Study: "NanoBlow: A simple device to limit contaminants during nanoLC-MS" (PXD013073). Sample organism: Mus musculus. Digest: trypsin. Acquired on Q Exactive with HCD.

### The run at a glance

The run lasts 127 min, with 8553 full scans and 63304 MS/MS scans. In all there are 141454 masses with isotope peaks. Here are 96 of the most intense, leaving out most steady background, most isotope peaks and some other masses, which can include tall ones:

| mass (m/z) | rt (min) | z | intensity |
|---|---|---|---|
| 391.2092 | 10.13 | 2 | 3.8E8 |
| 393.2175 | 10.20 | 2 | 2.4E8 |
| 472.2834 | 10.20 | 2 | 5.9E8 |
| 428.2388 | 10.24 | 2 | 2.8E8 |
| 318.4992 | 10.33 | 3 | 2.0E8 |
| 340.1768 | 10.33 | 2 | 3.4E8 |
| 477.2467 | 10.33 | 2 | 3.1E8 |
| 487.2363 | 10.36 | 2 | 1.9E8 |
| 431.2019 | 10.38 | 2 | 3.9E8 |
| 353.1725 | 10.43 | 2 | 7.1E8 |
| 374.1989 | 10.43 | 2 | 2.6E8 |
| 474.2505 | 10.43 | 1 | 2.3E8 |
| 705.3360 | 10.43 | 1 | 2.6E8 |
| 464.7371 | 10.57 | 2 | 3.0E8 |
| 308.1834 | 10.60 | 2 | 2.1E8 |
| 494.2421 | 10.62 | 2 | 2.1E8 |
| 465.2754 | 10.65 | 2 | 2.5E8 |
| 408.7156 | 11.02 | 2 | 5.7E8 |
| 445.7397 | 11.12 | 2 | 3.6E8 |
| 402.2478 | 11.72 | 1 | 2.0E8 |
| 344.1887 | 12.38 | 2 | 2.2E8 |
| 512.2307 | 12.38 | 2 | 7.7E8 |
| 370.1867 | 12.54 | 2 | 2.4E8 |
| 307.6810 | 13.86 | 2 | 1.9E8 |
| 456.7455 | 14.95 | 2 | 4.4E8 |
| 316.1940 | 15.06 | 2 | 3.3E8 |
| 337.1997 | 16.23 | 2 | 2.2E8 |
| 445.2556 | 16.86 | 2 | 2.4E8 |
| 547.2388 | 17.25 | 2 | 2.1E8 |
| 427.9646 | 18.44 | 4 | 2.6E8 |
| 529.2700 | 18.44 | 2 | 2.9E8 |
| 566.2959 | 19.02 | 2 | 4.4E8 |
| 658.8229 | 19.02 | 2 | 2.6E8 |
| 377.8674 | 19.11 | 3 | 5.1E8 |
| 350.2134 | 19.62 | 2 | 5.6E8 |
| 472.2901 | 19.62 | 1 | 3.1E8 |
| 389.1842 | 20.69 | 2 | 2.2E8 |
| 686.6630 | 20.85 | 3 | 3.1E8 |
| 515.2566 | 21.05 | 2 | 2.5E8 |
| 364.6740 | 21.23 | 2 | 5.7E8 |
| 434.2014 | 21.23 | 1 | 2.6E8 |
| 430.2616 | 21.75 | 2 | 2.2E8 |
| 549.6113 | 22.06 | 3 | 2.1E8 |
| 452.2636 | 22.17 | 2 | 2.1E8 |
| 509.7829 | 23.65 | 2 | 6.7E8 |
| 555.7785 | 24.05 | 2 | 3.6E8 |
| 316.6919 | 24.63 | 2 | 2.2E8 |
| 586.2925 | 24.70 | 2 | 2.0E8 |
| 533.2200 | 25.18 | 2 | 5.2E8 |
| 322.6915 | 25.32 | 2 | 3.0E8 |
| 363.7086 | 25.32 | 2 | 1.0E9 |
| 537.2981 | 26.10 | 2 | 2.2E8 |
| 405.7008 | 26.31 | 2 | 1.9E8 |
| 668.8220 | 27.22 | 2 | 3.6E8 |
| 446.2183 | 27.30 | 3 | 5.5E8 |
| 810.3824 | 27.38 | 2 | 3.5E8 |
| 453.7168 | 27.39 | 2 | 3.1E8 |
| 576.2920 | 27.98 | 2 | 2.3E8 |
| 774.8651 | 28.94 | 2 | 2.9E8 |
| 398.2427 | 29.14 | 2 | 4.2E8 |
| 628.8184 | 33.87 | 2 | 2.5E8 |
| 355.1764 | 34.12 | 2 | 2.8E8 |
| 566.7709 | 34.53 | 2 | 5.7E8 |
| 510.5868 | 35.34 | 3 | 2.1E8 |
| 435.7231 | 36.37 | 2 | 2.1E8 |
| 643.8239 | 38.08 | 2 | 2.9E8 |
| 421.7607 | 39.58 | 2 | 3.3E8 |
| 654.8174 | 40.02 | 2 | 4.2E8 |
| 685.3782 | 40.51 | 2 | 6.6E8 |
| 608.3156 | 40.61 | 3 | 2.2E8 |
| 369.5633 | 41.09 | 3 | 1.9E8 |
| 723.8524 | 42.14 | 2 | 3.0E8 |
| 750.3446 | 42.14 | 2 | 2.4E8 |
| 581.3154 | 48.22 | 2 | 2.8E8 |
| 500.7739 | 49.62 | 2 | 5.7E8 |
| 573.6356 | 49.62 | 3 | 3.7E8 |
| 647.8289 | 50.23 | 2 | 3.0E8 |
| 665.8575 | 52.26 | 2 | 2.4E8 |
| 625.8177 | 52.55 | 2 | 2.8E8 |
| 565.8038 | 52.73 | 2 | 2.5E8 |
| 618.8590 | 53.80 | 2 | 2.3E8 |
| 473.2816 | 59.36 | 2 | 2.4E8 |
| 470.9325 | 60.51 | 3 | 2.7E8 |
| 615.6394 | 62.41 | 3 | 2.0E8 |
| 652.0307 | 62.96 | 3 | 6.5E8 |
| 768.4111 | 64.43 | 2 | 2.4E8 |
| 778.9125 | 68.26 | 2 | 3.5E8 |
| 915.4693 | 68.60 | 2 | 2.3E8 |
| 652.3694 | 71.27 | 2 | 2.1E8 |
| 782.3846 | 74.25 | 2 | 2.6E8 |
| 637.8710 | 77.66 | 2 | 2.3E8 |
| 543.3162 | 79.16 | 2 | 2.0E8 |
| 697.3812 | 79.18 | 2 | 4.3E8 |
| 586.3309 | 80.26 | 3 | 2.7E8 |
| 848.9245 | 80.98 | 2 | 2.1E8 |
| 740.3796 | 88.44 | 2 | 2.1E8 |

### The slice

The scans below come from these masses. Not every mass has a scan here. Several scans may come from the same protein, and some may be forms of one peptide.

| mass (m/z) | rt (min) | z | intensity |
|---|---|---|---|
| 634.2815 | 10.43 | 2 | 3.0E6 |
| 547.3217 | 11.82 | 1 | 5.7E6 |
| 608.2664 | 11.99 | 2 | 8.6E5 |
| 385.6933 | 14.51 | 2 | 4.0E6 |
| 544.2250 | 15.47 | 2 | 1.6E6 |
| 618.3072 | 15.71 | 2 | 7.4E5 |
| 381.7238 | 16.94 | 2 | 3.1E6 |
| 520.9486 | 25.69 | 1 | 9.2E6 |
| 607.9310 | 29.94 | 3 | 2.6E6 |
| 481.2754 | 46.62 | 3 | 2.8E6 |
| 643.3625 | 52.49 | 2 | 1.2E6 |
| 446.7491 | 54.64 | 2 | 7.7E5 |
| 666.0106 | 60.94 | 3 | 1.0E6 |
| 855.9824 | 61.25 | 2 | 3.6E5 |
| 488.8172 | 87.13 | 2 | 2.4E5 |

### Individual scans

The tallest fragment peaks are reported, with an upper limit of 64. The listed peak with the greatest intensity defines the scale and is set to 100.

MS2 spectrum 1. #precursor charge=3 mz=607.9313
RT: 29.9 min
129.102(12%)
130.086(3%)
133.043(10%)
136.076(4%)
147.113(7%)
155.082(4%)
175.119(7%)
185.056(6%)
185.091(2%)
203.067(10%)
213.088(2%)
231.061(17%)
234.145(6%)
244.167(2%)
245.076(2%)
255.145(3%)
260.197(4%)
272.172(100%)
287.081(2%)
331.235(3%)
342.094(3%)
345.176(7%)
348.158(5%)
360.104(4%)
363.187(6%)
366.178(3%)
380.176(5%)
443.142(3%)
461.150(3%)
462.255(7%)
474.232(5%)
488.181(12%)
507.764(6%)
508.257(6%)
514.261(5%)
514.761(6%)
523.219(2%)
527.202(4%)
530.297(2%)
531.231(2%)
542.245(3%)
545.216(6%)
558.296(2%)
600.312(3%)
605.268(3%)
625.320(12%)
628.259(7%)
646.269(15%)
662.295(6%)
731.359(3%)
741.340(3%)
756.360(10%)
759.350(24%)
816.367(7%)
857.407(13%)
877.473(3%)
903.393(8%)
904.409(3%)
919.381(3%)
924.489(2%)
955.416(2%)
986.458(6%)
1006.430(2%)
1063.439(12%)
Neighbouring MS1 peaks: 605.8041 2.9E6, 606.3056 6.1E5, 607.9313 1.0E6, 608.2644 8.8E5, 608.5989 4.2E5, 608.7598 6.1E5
Putative peptide: KEDGDTIC[Carbamidomethyl]SGPGMSDPR, probability 99%
From: CLIP-associating protein 2 (Clasp2, Q8BRT1)
Fragment matches:
129.102(12%) unassigned
130.086(3%) unassigned
133.043(10%) immonium C(cam)
136.076(4%) unassigned
147.113(7%) unassigned
155.082(4%) int(GP)
175.119(7%) y1+
185.056(6%) int(SD-H2O)
185.091(2%) int(DP-CO)
203.067(10%) int(SD)
213.088(2%) int(DP)
231.061(17%) unassigned
234.145(6%) unassigned
244.167(2%) unassigned
245.076(2%) int(ED)
255.145(3%) y2-NH3+
260.197(4%) unassigned
272.172(100%) y2+
287.081(2%) unassigned
331.235(3%) unassigned
342.094(3%) unassigned
345.176(7%) a3+
348.158(5%) unassigned
360.104(4%) unassigned
363.187(6%) unassigned
366.178(3%) unassigned
380.176(5%) b7++
443.142(3%) unassigned
461.150(3%) unassigned
462.255(7%) unassigned
474.232(5%) y4+
488.181(12%) int(PGMSD)
507.764(6%) unassigned
508.257(6%) unassigned
514.261(5%) unassigned
514.761(6%) unassigned
523.219(2%) b10-H2O++
527.202(4%) b5-H2O+
530.297(2%) unassigned
531.231(2%) unassigned
542.245(3%) unassigned
545.216(6%) b5+
558.296(2%) unassigned
600.312(3%) unassigned
605.268(3%) y5+
625.320(12%) unassigned
628.259(7%) b6-H2O+
646.269(15%) b6+
662.295(6%) y6+
731.359(3%) a7+
741.340(3%) b7-H2O+
756.360(10%) unassigned
759.350(24%) b7+
816.367(7%) y8+
857.407(13%) unassigned
877.473(3%) unassigned
903.393(8%) y9+
904.409(3%) unassigned
919.381(3%) b8+
924.489(2%) unassigned
955.416(2%) unassigned
986.458(6%) unassigned
1006.430(2%) b9+
1063.439(12%) b10+

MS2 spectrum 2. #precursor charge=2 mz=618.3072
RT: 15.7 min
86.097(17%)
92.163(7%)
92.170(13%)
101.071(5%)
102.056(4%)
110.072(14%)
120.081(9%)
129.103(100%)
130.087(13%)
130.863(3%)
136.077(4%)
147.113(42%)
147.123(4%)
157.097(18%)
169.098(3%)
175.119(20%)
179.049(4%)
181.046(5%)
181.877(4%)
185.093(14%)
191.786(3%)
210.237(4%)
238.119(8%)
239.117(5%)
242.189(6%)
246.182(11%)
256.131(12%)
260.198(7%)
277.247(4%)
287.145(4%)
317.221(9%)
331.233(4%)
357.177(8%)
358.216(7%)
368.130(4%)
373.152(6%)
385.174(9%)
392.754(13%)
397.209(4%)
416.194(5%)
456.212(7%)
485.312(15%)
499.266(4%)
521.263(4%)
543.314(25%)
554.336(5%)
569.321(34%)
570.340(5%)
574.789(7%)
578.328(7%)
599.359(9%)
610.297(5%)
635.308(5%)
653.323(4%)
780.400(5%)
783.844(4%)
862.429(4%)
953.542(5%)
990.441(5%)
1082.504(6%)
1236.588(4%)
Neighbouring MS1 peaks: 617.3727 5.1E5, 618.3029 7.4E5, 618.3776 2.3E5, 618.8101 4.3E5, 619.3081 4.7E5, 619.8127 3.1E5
Putative peptide: SPAEAKS[Phospho]PAAVK, probability 99%
From: Neurofilament heavy polypeptide (Nefh, P19246)
Fragment matches:
86.097(17%) unassigned
92.163(7%) unassigned
92.170(13%) unassigned
101.071(5%) unassigned
102.056(4%) immonium E
110.072(14%) unassigned
120.081(9%) unassigned
129.103(100%) y1-H2O+
130.087(13%) y1-NH3+
130.863(3%) unassigned
136.077(4%) unassigned
147.113(42%) y1+
147.123(4%) unassigned
157.097(18%) a2+
169.098(3%) unassigned
175.119(20%) unassigned
179.049(4%) unassigned
181.046(5%) unassigned
181.877(4%) unassigned
185.093(14%) b2+
191.786(3%) unassigned
210.237(4%) unassigned
238.119(8%) b3-H2O+
239.117(5%) unassigned
242.189(6%) unassigned
246.182(11%) y2+
256.131(12%) b3+
260.198(7%) unassigned
277.247(4%) unassigned
287.145(4%) unassigned
317.221(9%) y3+
331.233(4%) unassigned
357.177(8%) a4+
358.216(7%) unassigned
368.130(4%) unassigned
373.152(6%) unassigned
385.174(9%) b4+
392.754(13%) unassigned
397.209(4%) unassigned
416.194(5%) unassigned
456.212(7%) b5+
485.312(15%) y5+
499.266(4%) unassigned
521.263(4%) unassigned
543.314(25%) unassigned
554.336(5%) y6-H3PO4+
569.321(34%) precursor-H3PO4++
570.340(5%) unassigned
574.789(7%) y11++
578.328(7%) unassigned
599.359(9%) unassigned
610.297(5%) unassigned
635.308(5%) unassigned
653.323(4%) b7-H3PO4+
780.400(5%) y7+
783.844(4%) unassigned
862.429(4%) unassigned
953.542(5%) y10-H3PO4+
990.441(5%) b10+
1082.504(6%) unassigned
1236.588(4%) unassigned

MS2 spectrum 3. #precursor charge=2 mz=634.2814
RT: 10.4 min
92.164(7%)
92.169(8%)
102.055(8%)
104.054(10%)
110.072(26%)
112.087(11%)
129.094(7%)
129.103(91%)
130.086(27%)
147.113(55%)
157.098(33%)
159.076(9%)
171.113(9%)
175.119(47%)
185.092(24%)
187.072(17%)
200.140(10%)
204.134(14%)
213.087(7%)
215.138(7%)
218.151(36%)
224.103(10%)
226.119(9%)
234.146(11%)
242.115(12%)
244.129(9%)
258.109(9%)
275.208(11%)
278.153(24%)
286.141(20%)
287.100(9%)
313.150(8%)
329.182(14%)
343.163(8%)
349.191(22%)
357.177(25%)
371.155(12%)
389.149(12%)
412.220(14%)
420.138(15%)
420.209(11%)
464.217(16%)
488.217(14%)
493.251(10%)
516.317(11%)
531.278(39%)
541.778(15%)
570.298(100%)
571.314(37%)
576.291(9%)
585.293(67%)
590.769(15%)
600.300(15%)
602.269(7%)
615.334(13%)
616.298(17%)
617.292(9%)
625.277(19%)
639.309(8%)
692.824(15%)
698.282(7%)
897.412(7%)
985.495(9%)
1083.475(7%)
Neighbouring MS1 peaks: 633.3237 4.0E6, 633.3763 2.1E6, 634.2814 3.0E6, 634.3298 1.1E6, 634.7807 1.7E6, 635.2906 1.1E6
Putative peptide: SPGEAKS[Phospho]PSEAK, probability 99%
From: Neurofilament heavy polypeptide (Nefh, P19246)
Fragment matches:
92.164(7%) unassigned
92.169(8%) unassigned
102.055(8%) immonium E
104.054(10%) unassigned
110.072(26%) unassigned
112.087(11%) unassigned
129.094(7%) unassigned
129.103(91%) y1-H2O+
130.086(27%) y1-NH3+
147.113(55%) y1+
157.098(33%) a2+
159.076(9%) int(GE-CO)
171.113(9%) unassigned
175.119(47%) unassigned
185.092(24%) b2+
187.072(17%) int(GE)
200.140(10%) y2-H2O+
204.134(14%) unassigned
213.087(7%) unassigned
215.138(7%) unassigned
218.151(36%) y2+
224.103(10%) b3-H2O+
226.119(9%) unassigned
234.146(11%) unassigned
242.115(12%) b3+
244.129(9%) unassigned
258.109(9%) int(GEA)
275.208(11%) unassigned
278.153(24%) unassigned
286.141(20%) unassigned
287.100(9%) unassigned
313.150(8%) unassigned
329.182(14%) y3-H2O+
343.163(8%) a4+
349.191(22%) unassigned
357.177(25%) unassigned
371.155(12%) b4+
389.149(12%) unassigned
412.220(14%) unassigned
420.138(15%) unassigned
420.209(11%) unassigned
464.217(16%) unassigned
488.217(14%) unassigned
493.251(10%) y10-H3PO4++
516.317(11%) unassigned
531.278(39%) y5+
541.778(15%) y11-H3PO4++
570.298(100%) unassigned
571.314(37%) unassigned
576.291(9%) unassigned
585.293(67%) precursor-H3PO4++
590.769(15%) y11++
600.300(15%) y6-H3PO4+
602.269(7%) unassigned
615.334(13%) unassigned
616.298(17%) unassigned
617.292(9%) unassigned
625.277(19%) precursor-H2O++
639.309(8%) b7-H3PO4+
692.824(15%) unassigned
698.282(7%) y6+
897.412(7%) y8+
985.495(9%) y10-H3PO4+
1083.475(7%) y10+

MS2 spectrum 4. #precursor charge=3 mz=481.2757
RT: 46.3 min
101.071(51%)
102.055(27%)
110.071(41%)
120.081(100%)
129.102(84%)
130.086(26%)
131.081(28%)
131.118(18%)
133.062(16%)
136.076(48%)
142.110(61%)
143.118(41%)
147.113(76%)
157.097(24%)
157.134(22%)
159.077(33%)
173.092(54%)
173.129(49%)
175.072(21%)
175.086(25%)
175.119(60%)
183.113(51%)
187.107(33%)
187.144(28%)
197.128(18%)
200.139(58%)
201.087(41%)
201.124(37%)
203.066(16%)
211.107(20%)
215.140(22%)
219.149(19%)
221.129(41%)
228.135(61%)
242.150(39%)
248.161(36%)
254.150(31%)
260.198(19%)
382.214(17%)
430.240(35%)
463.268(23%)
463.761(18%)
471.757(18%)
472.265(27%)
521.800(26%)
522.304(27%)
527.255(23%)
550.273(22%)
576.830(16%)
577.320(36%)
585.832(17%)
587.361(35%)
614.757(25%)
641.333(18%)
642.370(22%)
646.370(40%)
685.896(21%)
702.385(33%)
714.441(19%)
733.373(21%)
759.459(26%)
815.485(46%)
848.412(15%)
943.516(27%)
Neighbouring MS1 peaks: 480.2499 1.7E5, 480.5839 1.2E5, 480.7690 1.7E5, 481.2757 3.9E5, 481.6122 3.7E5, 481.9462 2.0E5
Putative peptide: ASLQVQLDAVNKR, probability 99%
From: Tripartite motif-containing protein 2 (Trim2, Q9ESN6)
Fragment matches:
101.071(51%) immonium Q
102.055(27%) unassigned
110.071(41%) unassigned
120.081(100%) unassigned
129.102(84%) unassigned
130.086(26%) unassigned
131.081(28%) a2+
131.118(18%) unassigned
133.062(16%) unassigned
136.076(48%) unassigned
142.110(61%) unassigned
143.118(41%) unassigned
147.113(76%) unassigned
157.097(24%) unassigned
157.134(22%) unassigned
159.077(33%) b2+
173.092(54%) unassigned
173.129(49%) unassigned
175.072(21%) unassigned
175.086(25%) unassigned
175.119(60%) y1+
183.113(51%) unassigned
187.107(33%) unassigned
187.144(28%) unassigned
197.128(18%) unassigned
200.139(58%) unassigned
201.087(41%) unassigned
201.124(37%) unassigned
203.066(16%) unassigned
211.107(20%) unassigned
215.140(22%) unassigned
219.149(19%) unassigned
221.129(41%) unassigned
228.135(61%) unassigned
242.150(39%) unassigned
248.161(36%) unassigned
254.150(31%) b3-H2O+
260.198(19%) unassigned
382.214(17%) b4-H2O+
430.240(35%) unassigned
463.268(23%) y8-H2O++
463.761(18%) y8-NH3++
471.757(18%) unassigned
472.265(27%) y8++
521.800(26%) y9++
522.304(27%) y9++ iso1
527.255(23%) unassigned
550.273(22%) unassigned
576.830(16%) y10-H2O++
577.320(36%) y10-NH3++
585.832(17%) y10++
587.361(35%) y5+
614.757(25%) unassigned
641.333(18%) unassigned
642.370(22%) y11++
646.370(40%) unassigned
685.896(21%) y12++
702.385(33%) y6+
714.441(19%) unassigned
733.373(21%) unassigned
759.459(26%) unassigned
815.485(46%) y7+
848.412(15%) unassigned
943.516(27%) y8+

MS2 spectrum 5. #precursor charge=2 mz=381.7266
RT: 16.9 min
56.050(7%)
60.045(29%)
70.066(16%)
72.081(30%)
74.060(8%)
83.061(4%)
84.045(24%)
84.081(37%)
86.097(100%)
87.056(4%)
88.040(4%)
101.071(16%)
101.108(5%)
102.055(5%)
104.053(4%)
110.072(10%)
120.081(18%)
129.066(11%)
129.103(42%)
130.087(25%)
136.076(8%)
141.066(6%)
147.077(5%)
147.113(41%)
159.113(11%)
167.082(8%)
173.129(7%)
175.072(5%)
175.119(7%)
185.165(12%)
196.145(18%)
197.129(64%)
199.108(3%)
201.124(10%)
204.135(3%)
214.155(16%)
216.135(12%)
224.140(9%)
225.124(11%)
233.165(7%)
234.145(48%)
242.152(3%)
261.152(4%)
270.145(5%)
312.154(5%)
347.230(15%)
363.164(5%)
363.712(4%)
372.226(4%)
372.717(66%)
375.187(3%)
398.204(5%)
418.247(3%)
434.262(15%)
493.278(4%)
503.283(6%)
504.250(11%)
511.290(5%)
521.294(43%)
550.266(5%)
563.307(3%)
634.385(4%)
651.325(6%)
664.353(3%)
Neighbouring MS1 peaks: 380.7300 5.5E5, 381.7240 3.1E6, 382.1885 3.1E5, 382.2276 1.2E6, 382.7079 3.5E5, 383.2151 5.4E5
Putative peptide: QLSSLSK, probability 99%
From: Actin-binding protein WASF1 (Wasf1, Q8R5H6) (or a close relative)
Fragment matches:
56.050(7%) unassigned
60.045(29%) immonium S
70.066(16%) unassigned
72.081(30%) unassigned
74.060(8%) unassigned
83.061(4%) unassigned
84.045(24%) immonium Q-NH3
84.081(37%) immonium K-NH3
86.097(100%) immonium L/I
87.056(4%) unassigned
88.040(4%) unassigned
101.071(16%) a1+
101.108(5%) immonium K
102.055(5%) unassigned
104.053(4%) unassigned
110.072(10%) unassigned
120.081(18%) unassigned
129.066(11%) unassigned
129.103(42%) y1-H2O+
130.087(25%) y1-NH3+
136.076(8%) unassigned
141.066(6%) unassigned
147.077(5%) int(SS-CO)
147.113(41%) y1+
159.113(11%) unassigned
167.082(8%) unassigned
173.129(7%) int(LS-CO)
175.072(5%) int(SS)
175.119(7%) unassigned
185.165(12%) unassigned
196.145(18%) unassigned
197.129(64%) unassigned
199.108(3%) unassigned
201.124(10%) int(LS)
204.135(3%) unassigned
214.155(16%) a2+
216.135(12%) y2-H2O+
224.140(9%) b2-H2O+
225.124(11%) b2-NH3+
233.165(7%) unassigned
234.145(48%) y2+
242.152(3%) b2+
261.152(4%) y5++
270.145(5%) unassigned
312.154(5%) b3-NH3+
347.230(15%) y3+
363.164(5%) unassigned
363.712(4%) unassigned
372.226(4%) unassigned
372.717(66%) precursor-H2O++
375.187(3%) int(SSLS)
398.204(5%) b4-H2O+
418.247(3%) unassigned
434.262(15%) y4+
493.278(4%) unassigned
503.283(6%) y5-H2O+
504.250(11%) unassigned
511.290(5%) b5-H2O+
521.294(43%) y5+
550.266(5%) unassigned
563.307(3%) unassigned
634.385(4%) unassigned
651.325(6%) unassigned
664.353(3%) unassigned

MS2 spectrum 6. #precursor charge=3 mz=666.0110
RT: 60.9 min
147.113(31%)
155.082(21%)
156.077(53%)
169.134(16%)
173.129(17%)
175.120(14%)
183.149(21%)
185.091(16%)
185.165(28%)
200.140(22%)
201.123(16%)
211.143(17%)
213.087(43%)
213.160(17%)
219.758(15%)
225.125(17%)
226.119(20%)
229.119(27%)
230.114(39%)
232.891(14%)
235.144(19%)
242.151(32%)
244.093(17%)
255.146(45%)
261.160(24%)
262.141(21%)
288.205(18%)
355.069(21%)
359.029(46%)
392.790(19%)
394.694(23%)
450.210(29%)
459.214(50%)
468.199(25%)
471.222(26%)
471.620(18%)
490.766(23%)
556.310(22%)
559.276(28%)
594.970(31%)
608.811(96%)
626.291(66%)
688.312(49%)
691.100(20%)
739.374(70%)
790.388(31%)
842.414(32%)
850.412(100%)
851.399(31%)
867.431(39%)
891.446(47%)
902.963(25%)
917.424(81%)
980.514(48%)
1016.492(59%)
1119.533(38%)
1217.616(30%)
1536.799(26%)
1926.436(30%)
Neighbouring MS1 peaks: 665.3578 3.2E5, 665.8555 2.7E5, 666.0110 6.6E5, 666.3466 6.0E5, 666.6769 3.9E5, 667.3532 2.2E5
Putative peptide: SDKDLETQVIQLNEQVH, probability 99%
From: Microtubule-associated protein RP/EB family member 2 (Mapre2, Q8R001)
Fragment matches:
147.113(31%) unassigned
155.082(21%) unassigned
156.077(53%) y1+
169.134(16%) unassigned
173.129(17%) unassigned
175.120(14%) unassigned
183.149(21%) unassigned
185.091(16%) unassigned
185.165(28%) unassigned
200.140(22%) unassigned
201.123(16%) unassigned
211.143(17%) unassigned
213.087(43%) unassigned
213.160(17%) unassigned
219.758(15%) unassigned
225.125(17%) unassigned
226.119(20%) unassigned
229.119(27%) unassigned
230.114(39%) unassigned
232.891(14%) unassigned
235.144(19%) unassigned
242.151(32%) unassigned
244.093(17%) unassigned
255.146(45%) y2+
261.160(24%) unassigned
262.141(21%) unassigned
288.205(18%) unassigned
355.069(21%) unassigned
359.029(46%) unassigned
392.790(19%) unassigned
394.694(23%) unassigned
450.210(29%) b8-H2O++
459.214(50%) b8++
468.199(25%) unassigned
471.222(26%) int(NEQV)
471.620(18%) unassigned
490.766(23%) y8++
556.310(22%) unassigned
559.276(28%) b5+
594.970(31%) unassigned
608.811(96%) unassigned
626.291(66%) y5+
688.312(49%) b6+
691.100(20%) unassigned
739.374(70%) y6+
790.388(31%) unassigned
842.414(32%) unassigned
850.412(100%) y7-NH3+
851.399(31%) unassigned
867.431(39%) y7+
891.446(47%) unassigned
902.963(25%) unassigned
917.424(81%) b8+
980.514(48%) y8+
1016.492(59%) b9+
1119.533(38%) unassigned
1217.616(30%) unassigned
1536.799(26%) unassigned
1926.436(30%) unassigned

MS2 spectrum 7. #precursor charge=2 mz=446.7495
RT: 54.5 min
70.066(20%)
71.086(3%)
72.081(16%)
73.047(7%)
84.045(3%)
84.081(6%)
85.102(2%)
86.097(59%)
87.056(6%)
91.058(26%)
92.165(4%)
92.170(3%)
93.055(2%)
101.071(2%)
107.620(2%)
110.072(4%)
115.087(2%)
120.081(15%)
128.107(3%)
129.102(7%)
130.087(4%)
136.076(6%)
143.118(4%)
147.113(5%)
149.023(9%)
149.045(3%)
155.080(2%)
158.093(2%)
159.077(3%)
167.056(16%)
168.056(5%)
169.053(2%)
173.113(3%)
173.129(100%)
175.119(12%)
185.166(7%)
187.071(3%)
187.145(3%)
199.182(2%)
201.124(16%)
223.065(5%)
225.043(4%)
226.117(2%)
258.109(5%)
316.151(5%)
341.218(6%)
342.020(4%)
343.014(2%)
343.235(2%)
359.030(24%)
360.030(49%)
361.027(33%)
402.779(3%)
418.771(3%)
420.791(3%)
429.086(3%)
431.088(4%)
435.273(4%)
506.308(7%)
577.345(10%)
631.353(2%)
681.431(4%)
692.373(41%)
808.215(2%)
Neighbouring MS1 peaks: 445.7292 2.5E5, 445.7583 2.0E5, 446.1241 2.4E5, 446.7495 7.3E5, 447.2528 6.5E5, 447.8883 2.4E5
Putative peptide: SIDAALFR, probability 99%
From: Proline-rich transmembrane protein 3 (Prrt3, Q6PE13)
Fragment matches:
70.066(20%) unassigned
71.086(3%) unassigned
72.081(16%) unassigned
73.047(7%) unassigned
84.045(3%) unassigned
84.081(6%) unassigned
85.102(2%) unassigned
86.097(59%) immonium L/I
87.056(6%) unassigned
91.058(26%) unassigned
92.165(4%) unassigned
92.170(3%) unassigned
93.055(2%) unassigned
101.071(2%) unassigned
107.620(2%) unassigned
110.072(4%) unassigned
115.087(2%) unassigned
120.081(15%) immonium F
128.107(3%) unassigned
129.102(7%) unassigned
130.087(4%) unassigned
136.076(6%) unassigned
143.118(4%) unassigned
147.113(5%) unassigned
149.023(9%) unassigned
149.045(3%) unassigned
155.080(2%) unassigned
158.093(2%) y1-NH3+
159.077(3%) int(DA-CO)
167.056(16%) unassigned
168.056(5%) unassigned
169.053(2%) unassigned
173.113(3%) unassigned
173.129(100%) a2+
175.119(12%) y1+
185.166(7%) unassigned
187.071(3%) int(DA)
187.145(3%) unassigned
199.182(2%) unassigned
201.124(16%) b2+
223.065(5%) unassigned
225.043(4%) unassigned
226.117(2%) unassigned
258.109(5%) int(DAA)
316.151(5%) b3+
341.218(6%) unassigned
342.020(4%) unassigned
343.014(2%) unassigned
343.235(2%) unassigned
359.030(24%) unassigned
360.030(49%) unassigned
361.027(33%) unassigned
402.779(3%) unassigned
418.771(3%) unassigned
420.791(3%) unassigned
429.086(3%) unassigned
431.088(4%) unassigned
435.273(4%) y3+
506.308(7%) y4+
577.345(10%) y5+
631.353(2%) unassigned
681.431(4%) unassigned
692.373(41%) y6+
808.215(2%) unassigned

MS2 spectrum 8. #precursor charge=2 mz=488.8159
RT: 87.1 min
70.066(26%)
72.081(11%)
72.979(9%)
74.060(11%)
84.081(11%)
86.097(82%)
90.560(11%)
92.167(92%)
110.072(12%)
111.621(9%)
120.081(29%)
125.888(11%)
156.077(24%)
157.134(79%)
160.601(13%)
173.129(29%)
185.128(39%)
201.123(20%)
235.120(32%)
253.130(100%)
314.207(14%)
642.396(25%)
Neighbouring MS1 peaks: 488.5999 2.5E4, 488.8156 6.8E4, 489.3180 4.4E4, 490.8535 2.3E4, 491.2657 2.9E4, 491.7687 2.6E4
Putative peptide: not identified

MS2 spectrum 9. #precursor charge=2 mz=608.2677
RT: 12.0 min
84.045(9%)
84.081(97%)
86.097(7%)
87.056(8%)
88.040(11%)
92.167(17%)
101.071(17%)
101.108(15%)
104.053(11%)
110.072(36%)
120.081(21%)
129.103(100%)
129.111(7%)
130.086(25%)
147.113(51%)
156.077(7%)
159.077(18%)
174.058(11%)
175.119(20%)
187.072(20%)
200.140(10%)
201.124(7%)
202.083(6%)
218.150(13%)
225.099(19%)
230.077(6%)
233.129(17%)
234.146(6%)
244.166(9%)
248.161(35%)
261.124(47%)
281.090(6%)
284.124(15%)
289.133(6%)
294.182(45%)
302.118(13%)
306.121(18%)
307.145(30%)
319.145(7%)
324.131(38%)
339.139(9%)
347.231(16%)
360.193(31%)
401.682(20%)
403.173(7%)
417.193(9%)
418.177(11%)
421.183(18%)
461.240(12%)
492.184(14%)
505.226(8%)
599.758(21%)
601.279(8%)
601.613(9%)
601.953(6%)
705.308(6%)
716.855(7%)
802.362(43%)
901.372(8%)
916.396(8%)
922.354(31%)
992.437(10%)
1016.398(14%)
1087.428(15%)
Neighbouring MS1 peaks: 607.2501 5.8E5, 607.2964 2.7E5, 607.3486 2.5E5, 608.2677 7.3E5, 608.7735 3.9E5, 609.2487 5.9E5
Putative peptide: KADGSC[Carbamidomethyl]STDFK, probability 99%
From: Inositol-trisphosphate 3-kinase A (Itpka, Q8R071)
Fragment matches:
84.045(9%) unassigned
84.081(97%) immonium K-NH3
86.097(7%) unassigned
87.056(8%) unassigned
88.040(11%) immonium D
92.167(17%) unassigned
101.071(17%) unassigned
101.108(15%) a1+
104.053(11%) unassigned
110.072(36%) unassigned
120.081(21%) immonium F
129.103(100%) y1-H2O+
129.111(7%) unassigned
130.086(25%) y1-NH3+
147.113(51%) y1+
156.077(7%) unassigned
159.077(18%) unassigned
174.058(11%) unassigned
175.119(20%) unassigned
187.072(20%) unassigned
200.140(10%) b2+
201.124(7%) unassigned
202.083(6%) unassigned
218.150(13%) unassigned
225.099(19%) unassigned
230.077(6%) unassigned
233.129(17%) unassigned
234.146(6%) unassigned
244.166(9%) unassigned
248.161(35%) unassigned
261.124(47%) unassigned
281.090(6%) unassigned
284.124(15%) unassigned
289.133(6%) unassigned
294.182(45%) y2+
302.118(13%) unassigned
306.121(18%) unassigned
307.145(30%) unassigned
319.145(7%) unassigned
324.131(38%) unassigned
339.139(9%) unassigned
347.231(16%) unassigned
360.193(31%) unassigned
401.682(20%) unassigned
403.173(7%) unassigned
417.193(9%) unassigned
418.177(11%) unassigned
421.183(18%) unassigned
461.240(12%) unassigned
492.184(14%) unassigned
505.226(8%) unassigned
599.758(21%) precursor-NH3++
601.279(8%) unassigned
601.613(9%) unassigned
601.953(6%) unassigned
705.308(6%) unassigned
716.855(7%) unassigned
802.362(43%) unassigned
901.372(8%) y8+
916.396(8%) unassigned
922.354(31%) b9+
992.437(10%) unassigned
1016.398(14%) y9+
1087.428(15%) y10+

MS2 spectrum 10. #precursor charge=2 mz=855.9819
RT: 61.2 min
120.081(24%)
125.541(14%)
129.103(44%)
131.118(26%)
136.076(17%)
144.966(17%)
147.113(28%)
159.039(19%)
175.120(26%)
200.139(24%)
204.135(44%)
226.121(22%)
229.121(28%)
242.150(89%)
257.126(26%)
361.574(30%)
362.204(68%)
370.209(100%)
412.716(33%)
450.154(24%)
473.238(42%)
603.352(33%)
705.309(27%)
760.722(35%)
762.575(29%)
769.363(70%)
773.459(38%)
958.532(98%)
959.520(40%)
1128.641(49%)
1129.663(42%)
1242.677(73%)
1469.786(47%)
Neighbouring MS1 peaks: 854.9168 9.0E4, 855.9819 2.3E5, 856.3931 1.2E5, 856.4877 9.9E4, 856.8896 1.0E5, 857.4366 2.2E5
Putative peptide: LQQVNGLGQGLIQSAGK, probability 99%
From: Microtubule-actin cross-linking factor 1, isoforms 1/2/3/4 (Macf1, Q9QXZ0)
Fragment matches:
120.081(24%) unassigned
125.541(14%) unassigned
129.103(44%) y1-H2O+
131.118(26%) unassigned
136.076(17%) unassigned
144.966(17%) unassigned
147.113(28%) y1+
159.039(19%) unassigned
175.120(26%) unassigned
200.139(24%) unassigned
204.135(44%) y2+
226.121(22%) unassigned
229.121(28%) unassigned
242.150(89%) b2+
257.126(26%) int(QQ)
361.574(30%) unassigned
362.204(68%) y4+
370.209(100%) b3+
412.716(33%) unassigned
450.154(24%) unassigned
473.238(42%) y5-NH3+
603.352(33%) y6+
705.309(27%) unassigned
760.722(35%) unassigned
762.575(29%) unassigned
769.363(70%) unassigned
773.459(38%) y8+
958.532(98%) y10+
959.520(40%) unassigned
1128.641(49%) y12+
1129.663(42%) unassigned
1242.677(73%) y13+
1469.786(47%) unassigned

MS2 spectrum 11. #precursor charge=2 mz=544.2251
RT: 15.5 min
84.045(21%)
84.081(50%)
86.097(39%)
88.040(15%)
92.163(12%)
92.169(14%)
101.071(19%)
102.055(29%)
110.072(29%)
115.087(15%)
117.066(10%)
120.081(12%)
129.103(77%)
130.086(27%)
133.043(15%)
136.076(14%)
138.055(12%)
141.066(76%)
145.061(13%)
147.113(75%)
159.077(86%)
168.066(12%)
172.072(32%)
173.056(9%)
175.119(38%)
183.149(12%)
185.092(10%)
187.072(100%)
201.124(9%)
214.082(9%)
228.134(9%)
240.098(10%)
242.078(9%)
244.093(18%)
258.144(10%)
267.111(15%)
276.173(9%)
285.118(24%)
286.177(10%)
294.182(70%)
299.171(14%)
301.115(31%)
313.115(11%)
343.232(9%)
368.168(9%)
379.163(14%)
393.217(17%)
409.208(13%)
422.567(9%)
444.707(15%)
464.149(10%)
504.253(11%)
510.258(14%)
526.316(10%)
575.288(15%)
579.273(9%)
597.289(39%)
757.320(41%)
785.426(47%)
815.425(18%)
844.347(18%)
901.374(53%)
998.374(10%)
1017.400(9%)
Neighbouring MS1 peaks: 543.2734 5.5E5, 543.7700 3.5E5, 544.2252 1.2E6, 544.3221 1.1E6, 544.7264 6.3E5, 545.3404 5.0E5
Compared with scan 9, the neutral mass is about 128.09 Da lighter. Shared peaks include that scan's y1+, y2+ and y8+.
Putative peptide: ADGSC[Carbamidomethyl]STDFK, probability 99%
From: Inositol-trisphosphate 3-kinase A (Itpka, Q8R071)
Fragment matches:
84.045(21%) unassigned
84.081(50%) immonium K-NH3
86.097(39%) unassigned
88.040(15%) immonium D
92.163(12%) unassigned
92.169(14%) unassigned
101.071(19%) unassigned
102.055(29%) unassigned
110.072(29%) unassigned
115.087(15%) unassigned
117.066(10%) int(GS-CO)
120.081(12%) immonium F
129.103(77%) y1-H2O+
130.086(27%) y1-NH3+
133.043(15%) immonium C(cam)
136.076(14%) unassigned
138.055(12%) unassigned
141.066(76%) unassigned
145.061(13%) int(GS)
147.113(75%) y1+
159.077(86%) a2+
168.066(12%) unassigned
172.072(32%) unassigned
173.056(9%) int(DG)
175.119(38%) unassigned
183.149(12%) unassigned
185.092(10%) unassigned
187.072(100%) b2+
201.124(9%) unassigned
214.082(9%) unassigned
228.134(9%) unassigned
240.098(10%) unassigned
242.078(9%) unassigned
244.093(18%) b3+
258.144(10%) unassigned
267.111(15%) unassigned
276.173(9%) y2-H2O+
285.118(24%) unassigned
286.177(10%) unassigned
294.182(70%) y2+
299.171(14%) unassigned
301.115(31%) unassigned
313.115(11%) b4-H2O+
343.232(9%) unassigned
368.168(9%) unassigned
379.163(14%) y6++
393.217(17%) unassigned
409.208(13%) y3+
422.567(9%) unassigned
444.707(15%) unassigned
464.149(10%) int(C[Carbamidomethyl]STD)
504.253(11%) unassigned
510.258(14%) y4+
526.316(10%) unassigned
575.288(15%) unassigned
579.273(9%) y5-H2O+
597.289(39%) y5+
757.320(41%) y6+
785.426(47%) unassigned
815.425(18%) unassigned
844.347(18%) y7+
901.374(53%) y8+
998.374(10%) unassigned
1017.400(9%) unassigned

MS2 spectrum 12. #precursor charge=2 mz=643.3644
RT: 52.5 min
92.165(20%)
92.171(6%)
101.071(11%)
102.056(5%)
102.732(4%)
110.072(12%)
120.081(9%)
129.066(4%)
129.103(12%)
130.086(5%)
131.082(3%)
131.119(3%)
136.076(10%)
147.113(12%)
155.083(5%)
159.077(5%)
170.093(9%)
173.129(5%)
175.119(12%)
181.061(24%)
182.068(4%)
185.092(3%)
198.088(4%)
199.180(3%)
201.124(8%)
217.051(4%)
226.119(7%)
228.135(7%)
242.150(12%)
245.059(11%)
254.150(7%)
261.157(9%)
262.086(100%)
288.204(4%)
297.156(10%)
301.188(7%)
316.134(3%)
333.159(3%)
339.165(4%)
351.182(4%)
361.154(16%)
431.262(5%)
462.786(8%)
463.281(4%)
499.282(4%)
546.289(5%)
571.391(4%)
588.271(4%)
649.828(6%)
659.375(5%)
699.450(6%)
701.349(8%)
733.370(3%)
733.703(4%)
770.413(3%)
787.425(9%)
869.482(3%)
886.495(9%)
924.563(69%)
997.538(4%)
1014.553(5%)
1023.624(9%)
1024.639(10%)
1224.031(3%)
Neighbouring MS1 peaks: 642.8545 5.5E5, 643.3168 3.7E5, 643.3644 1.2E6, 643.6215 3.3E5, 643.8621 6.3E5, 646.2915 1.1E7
Compared with scan 4, the neutral mass is about 156.09 Da lighter. Recurring here: scan 4's b2+. Shifted by that mass: scan 4's y5+ to 431.262 (y4+ here), y6+ to 546.289 (y5+ here), y8+ to 787.425 (y7+ here).
Putative peptide: ASLQVQLDAVNK, probability 99%
From: Tripartite motif-containing protein 2 (Trim2, Q9ESN6)
Fragment matches:
92.165(20%) unassigned
92.171(6%) unassigned
101.071(11%) immonium Q
102.056(5%) unassigned
102.732(4%) unassigned
110.072(12%) unassigned
120.081(9%) unassigned
129.066(4%) unassigned
129.103(12%) y1-H2O+
130.086(5%) y1-NH3+
131.082(3%) a2+
131.119(3%) unassigned
136.076(10%) unassigned
147.113(12%) y1+
155.083(5%) unassigned
159.077(5%) b2+
170.093(9%) unassigned
173.129(5%) unassigned
175.119(12%) unassigned
181.061(24%) unassigned
182.068(4%) unassigned
185.092(3%) unassigned
198.088(4%) unassigned
199.180(3%) unassigned
201.124(8%) unassigned
217.051(4%) unassigned
226.119(7%) unassigned
228.135(7%) unassigned
242.150(12%) unassigned
245.059(11%) unassigned
254.150(7%) b3-H2O+
261.157(9%) y2+
262.086(100%) unassigned
288.204(4%) unassigned
297.156(10%) unassigned
301.188(7%) unassigned
316.134(3%) unassigned
333.159(3%) unassigned
339.165(4%) unassigned
351.182(4%) unassigned
361.154(16%) unassigned
431.262(5%) y4+
462.786(8%) unassigned
463.281(4%) unassigned
499.282(4%) b5+
546.289(5%) y5+
571.391(4%) unassigned
588.271(4%) unassigned
649.828(6%) unassigned
659.375(5%) y6+
699.450(6%) unassigned
701.349(8%) unassigned
733.370(3%) unassigned
733.703(4%) unassigned
770.413(3%) y7-NH3+
787.425(9%) y7+
869.482(3%) y8-NH3+
886.495(9%) y8+
924.563(69%) unassigned
997.538(4%) y9-NH3+
1014.553(5%) y9+
1023.624(9%) unassigned
1024.639(10%) unassigned
1224.031(3%) unassigned
Likely also present: NM[Oxidation]VPQQALVIR [z=2] - y1+ 175.119, b2+ 262.086, y2+ 288.204, b3+ 361.154, y5+ 571.391, y6+ 699.450, y8+ 924.563

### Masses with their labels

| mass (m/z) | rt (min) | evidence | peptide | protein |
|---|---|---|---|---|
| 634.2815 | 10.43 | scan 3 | SPGEAKS[Phospho]PSEAK | Nefh |
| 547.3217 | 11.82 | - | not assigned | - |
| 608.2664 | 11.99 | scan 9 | KADGSC[Carbamidomethyl]STDFK | Itpka |
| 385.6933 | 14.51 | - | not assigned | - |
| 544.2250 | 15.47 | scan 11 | ADGSC[Carbamidomethyl]STDFK | Itpka |
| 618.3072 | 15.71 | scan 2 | SPAEAKS[Phospho]PAAVK | Nefh |
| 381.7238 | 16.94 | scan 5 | QLSSLSK | Wasf1 (or a close relative) |
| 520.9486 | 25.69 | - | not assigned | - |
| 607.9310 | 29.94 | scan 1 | KEDGDTIC[Carbamidomethyl]SGPGMSDPR | Clasp2 |
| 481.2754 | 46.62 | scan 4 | ASLQVQLDAVNKR | Trim2 |
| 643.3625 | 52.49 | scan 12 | ASLQVQLDAVNK | Trim2 |
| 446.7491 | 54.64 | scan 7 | SIDAALFR | Prrt3 |
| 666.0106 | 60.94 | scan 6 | SDKDLETQVIQLNEQVH | Mapre2 |
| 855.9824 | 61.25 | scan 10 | LQQVNGLGQGLIQSAGK | Macf1 |
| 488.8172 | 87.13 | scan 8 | not assigned | - |

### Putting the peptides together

- Scans 2 and 3: 2 peptides of Neurofilament heavy polypeptide (Nefh, P19246). These scans cover residues 589-600 and 727-738 of its 1090 residues.
- Scans 4 and 12: 2 peptides of Tripartite motif-containing protein 2 (Trim2, Q9ESN6). These scans cover residues 163-175 of its 744 residues.
- Scans 9 and 11: 2 peptides of Inositol-trisphosphate 3-kinase A (Itpka, Q8R071). These scans cover residues 335-345 of its 459 residues.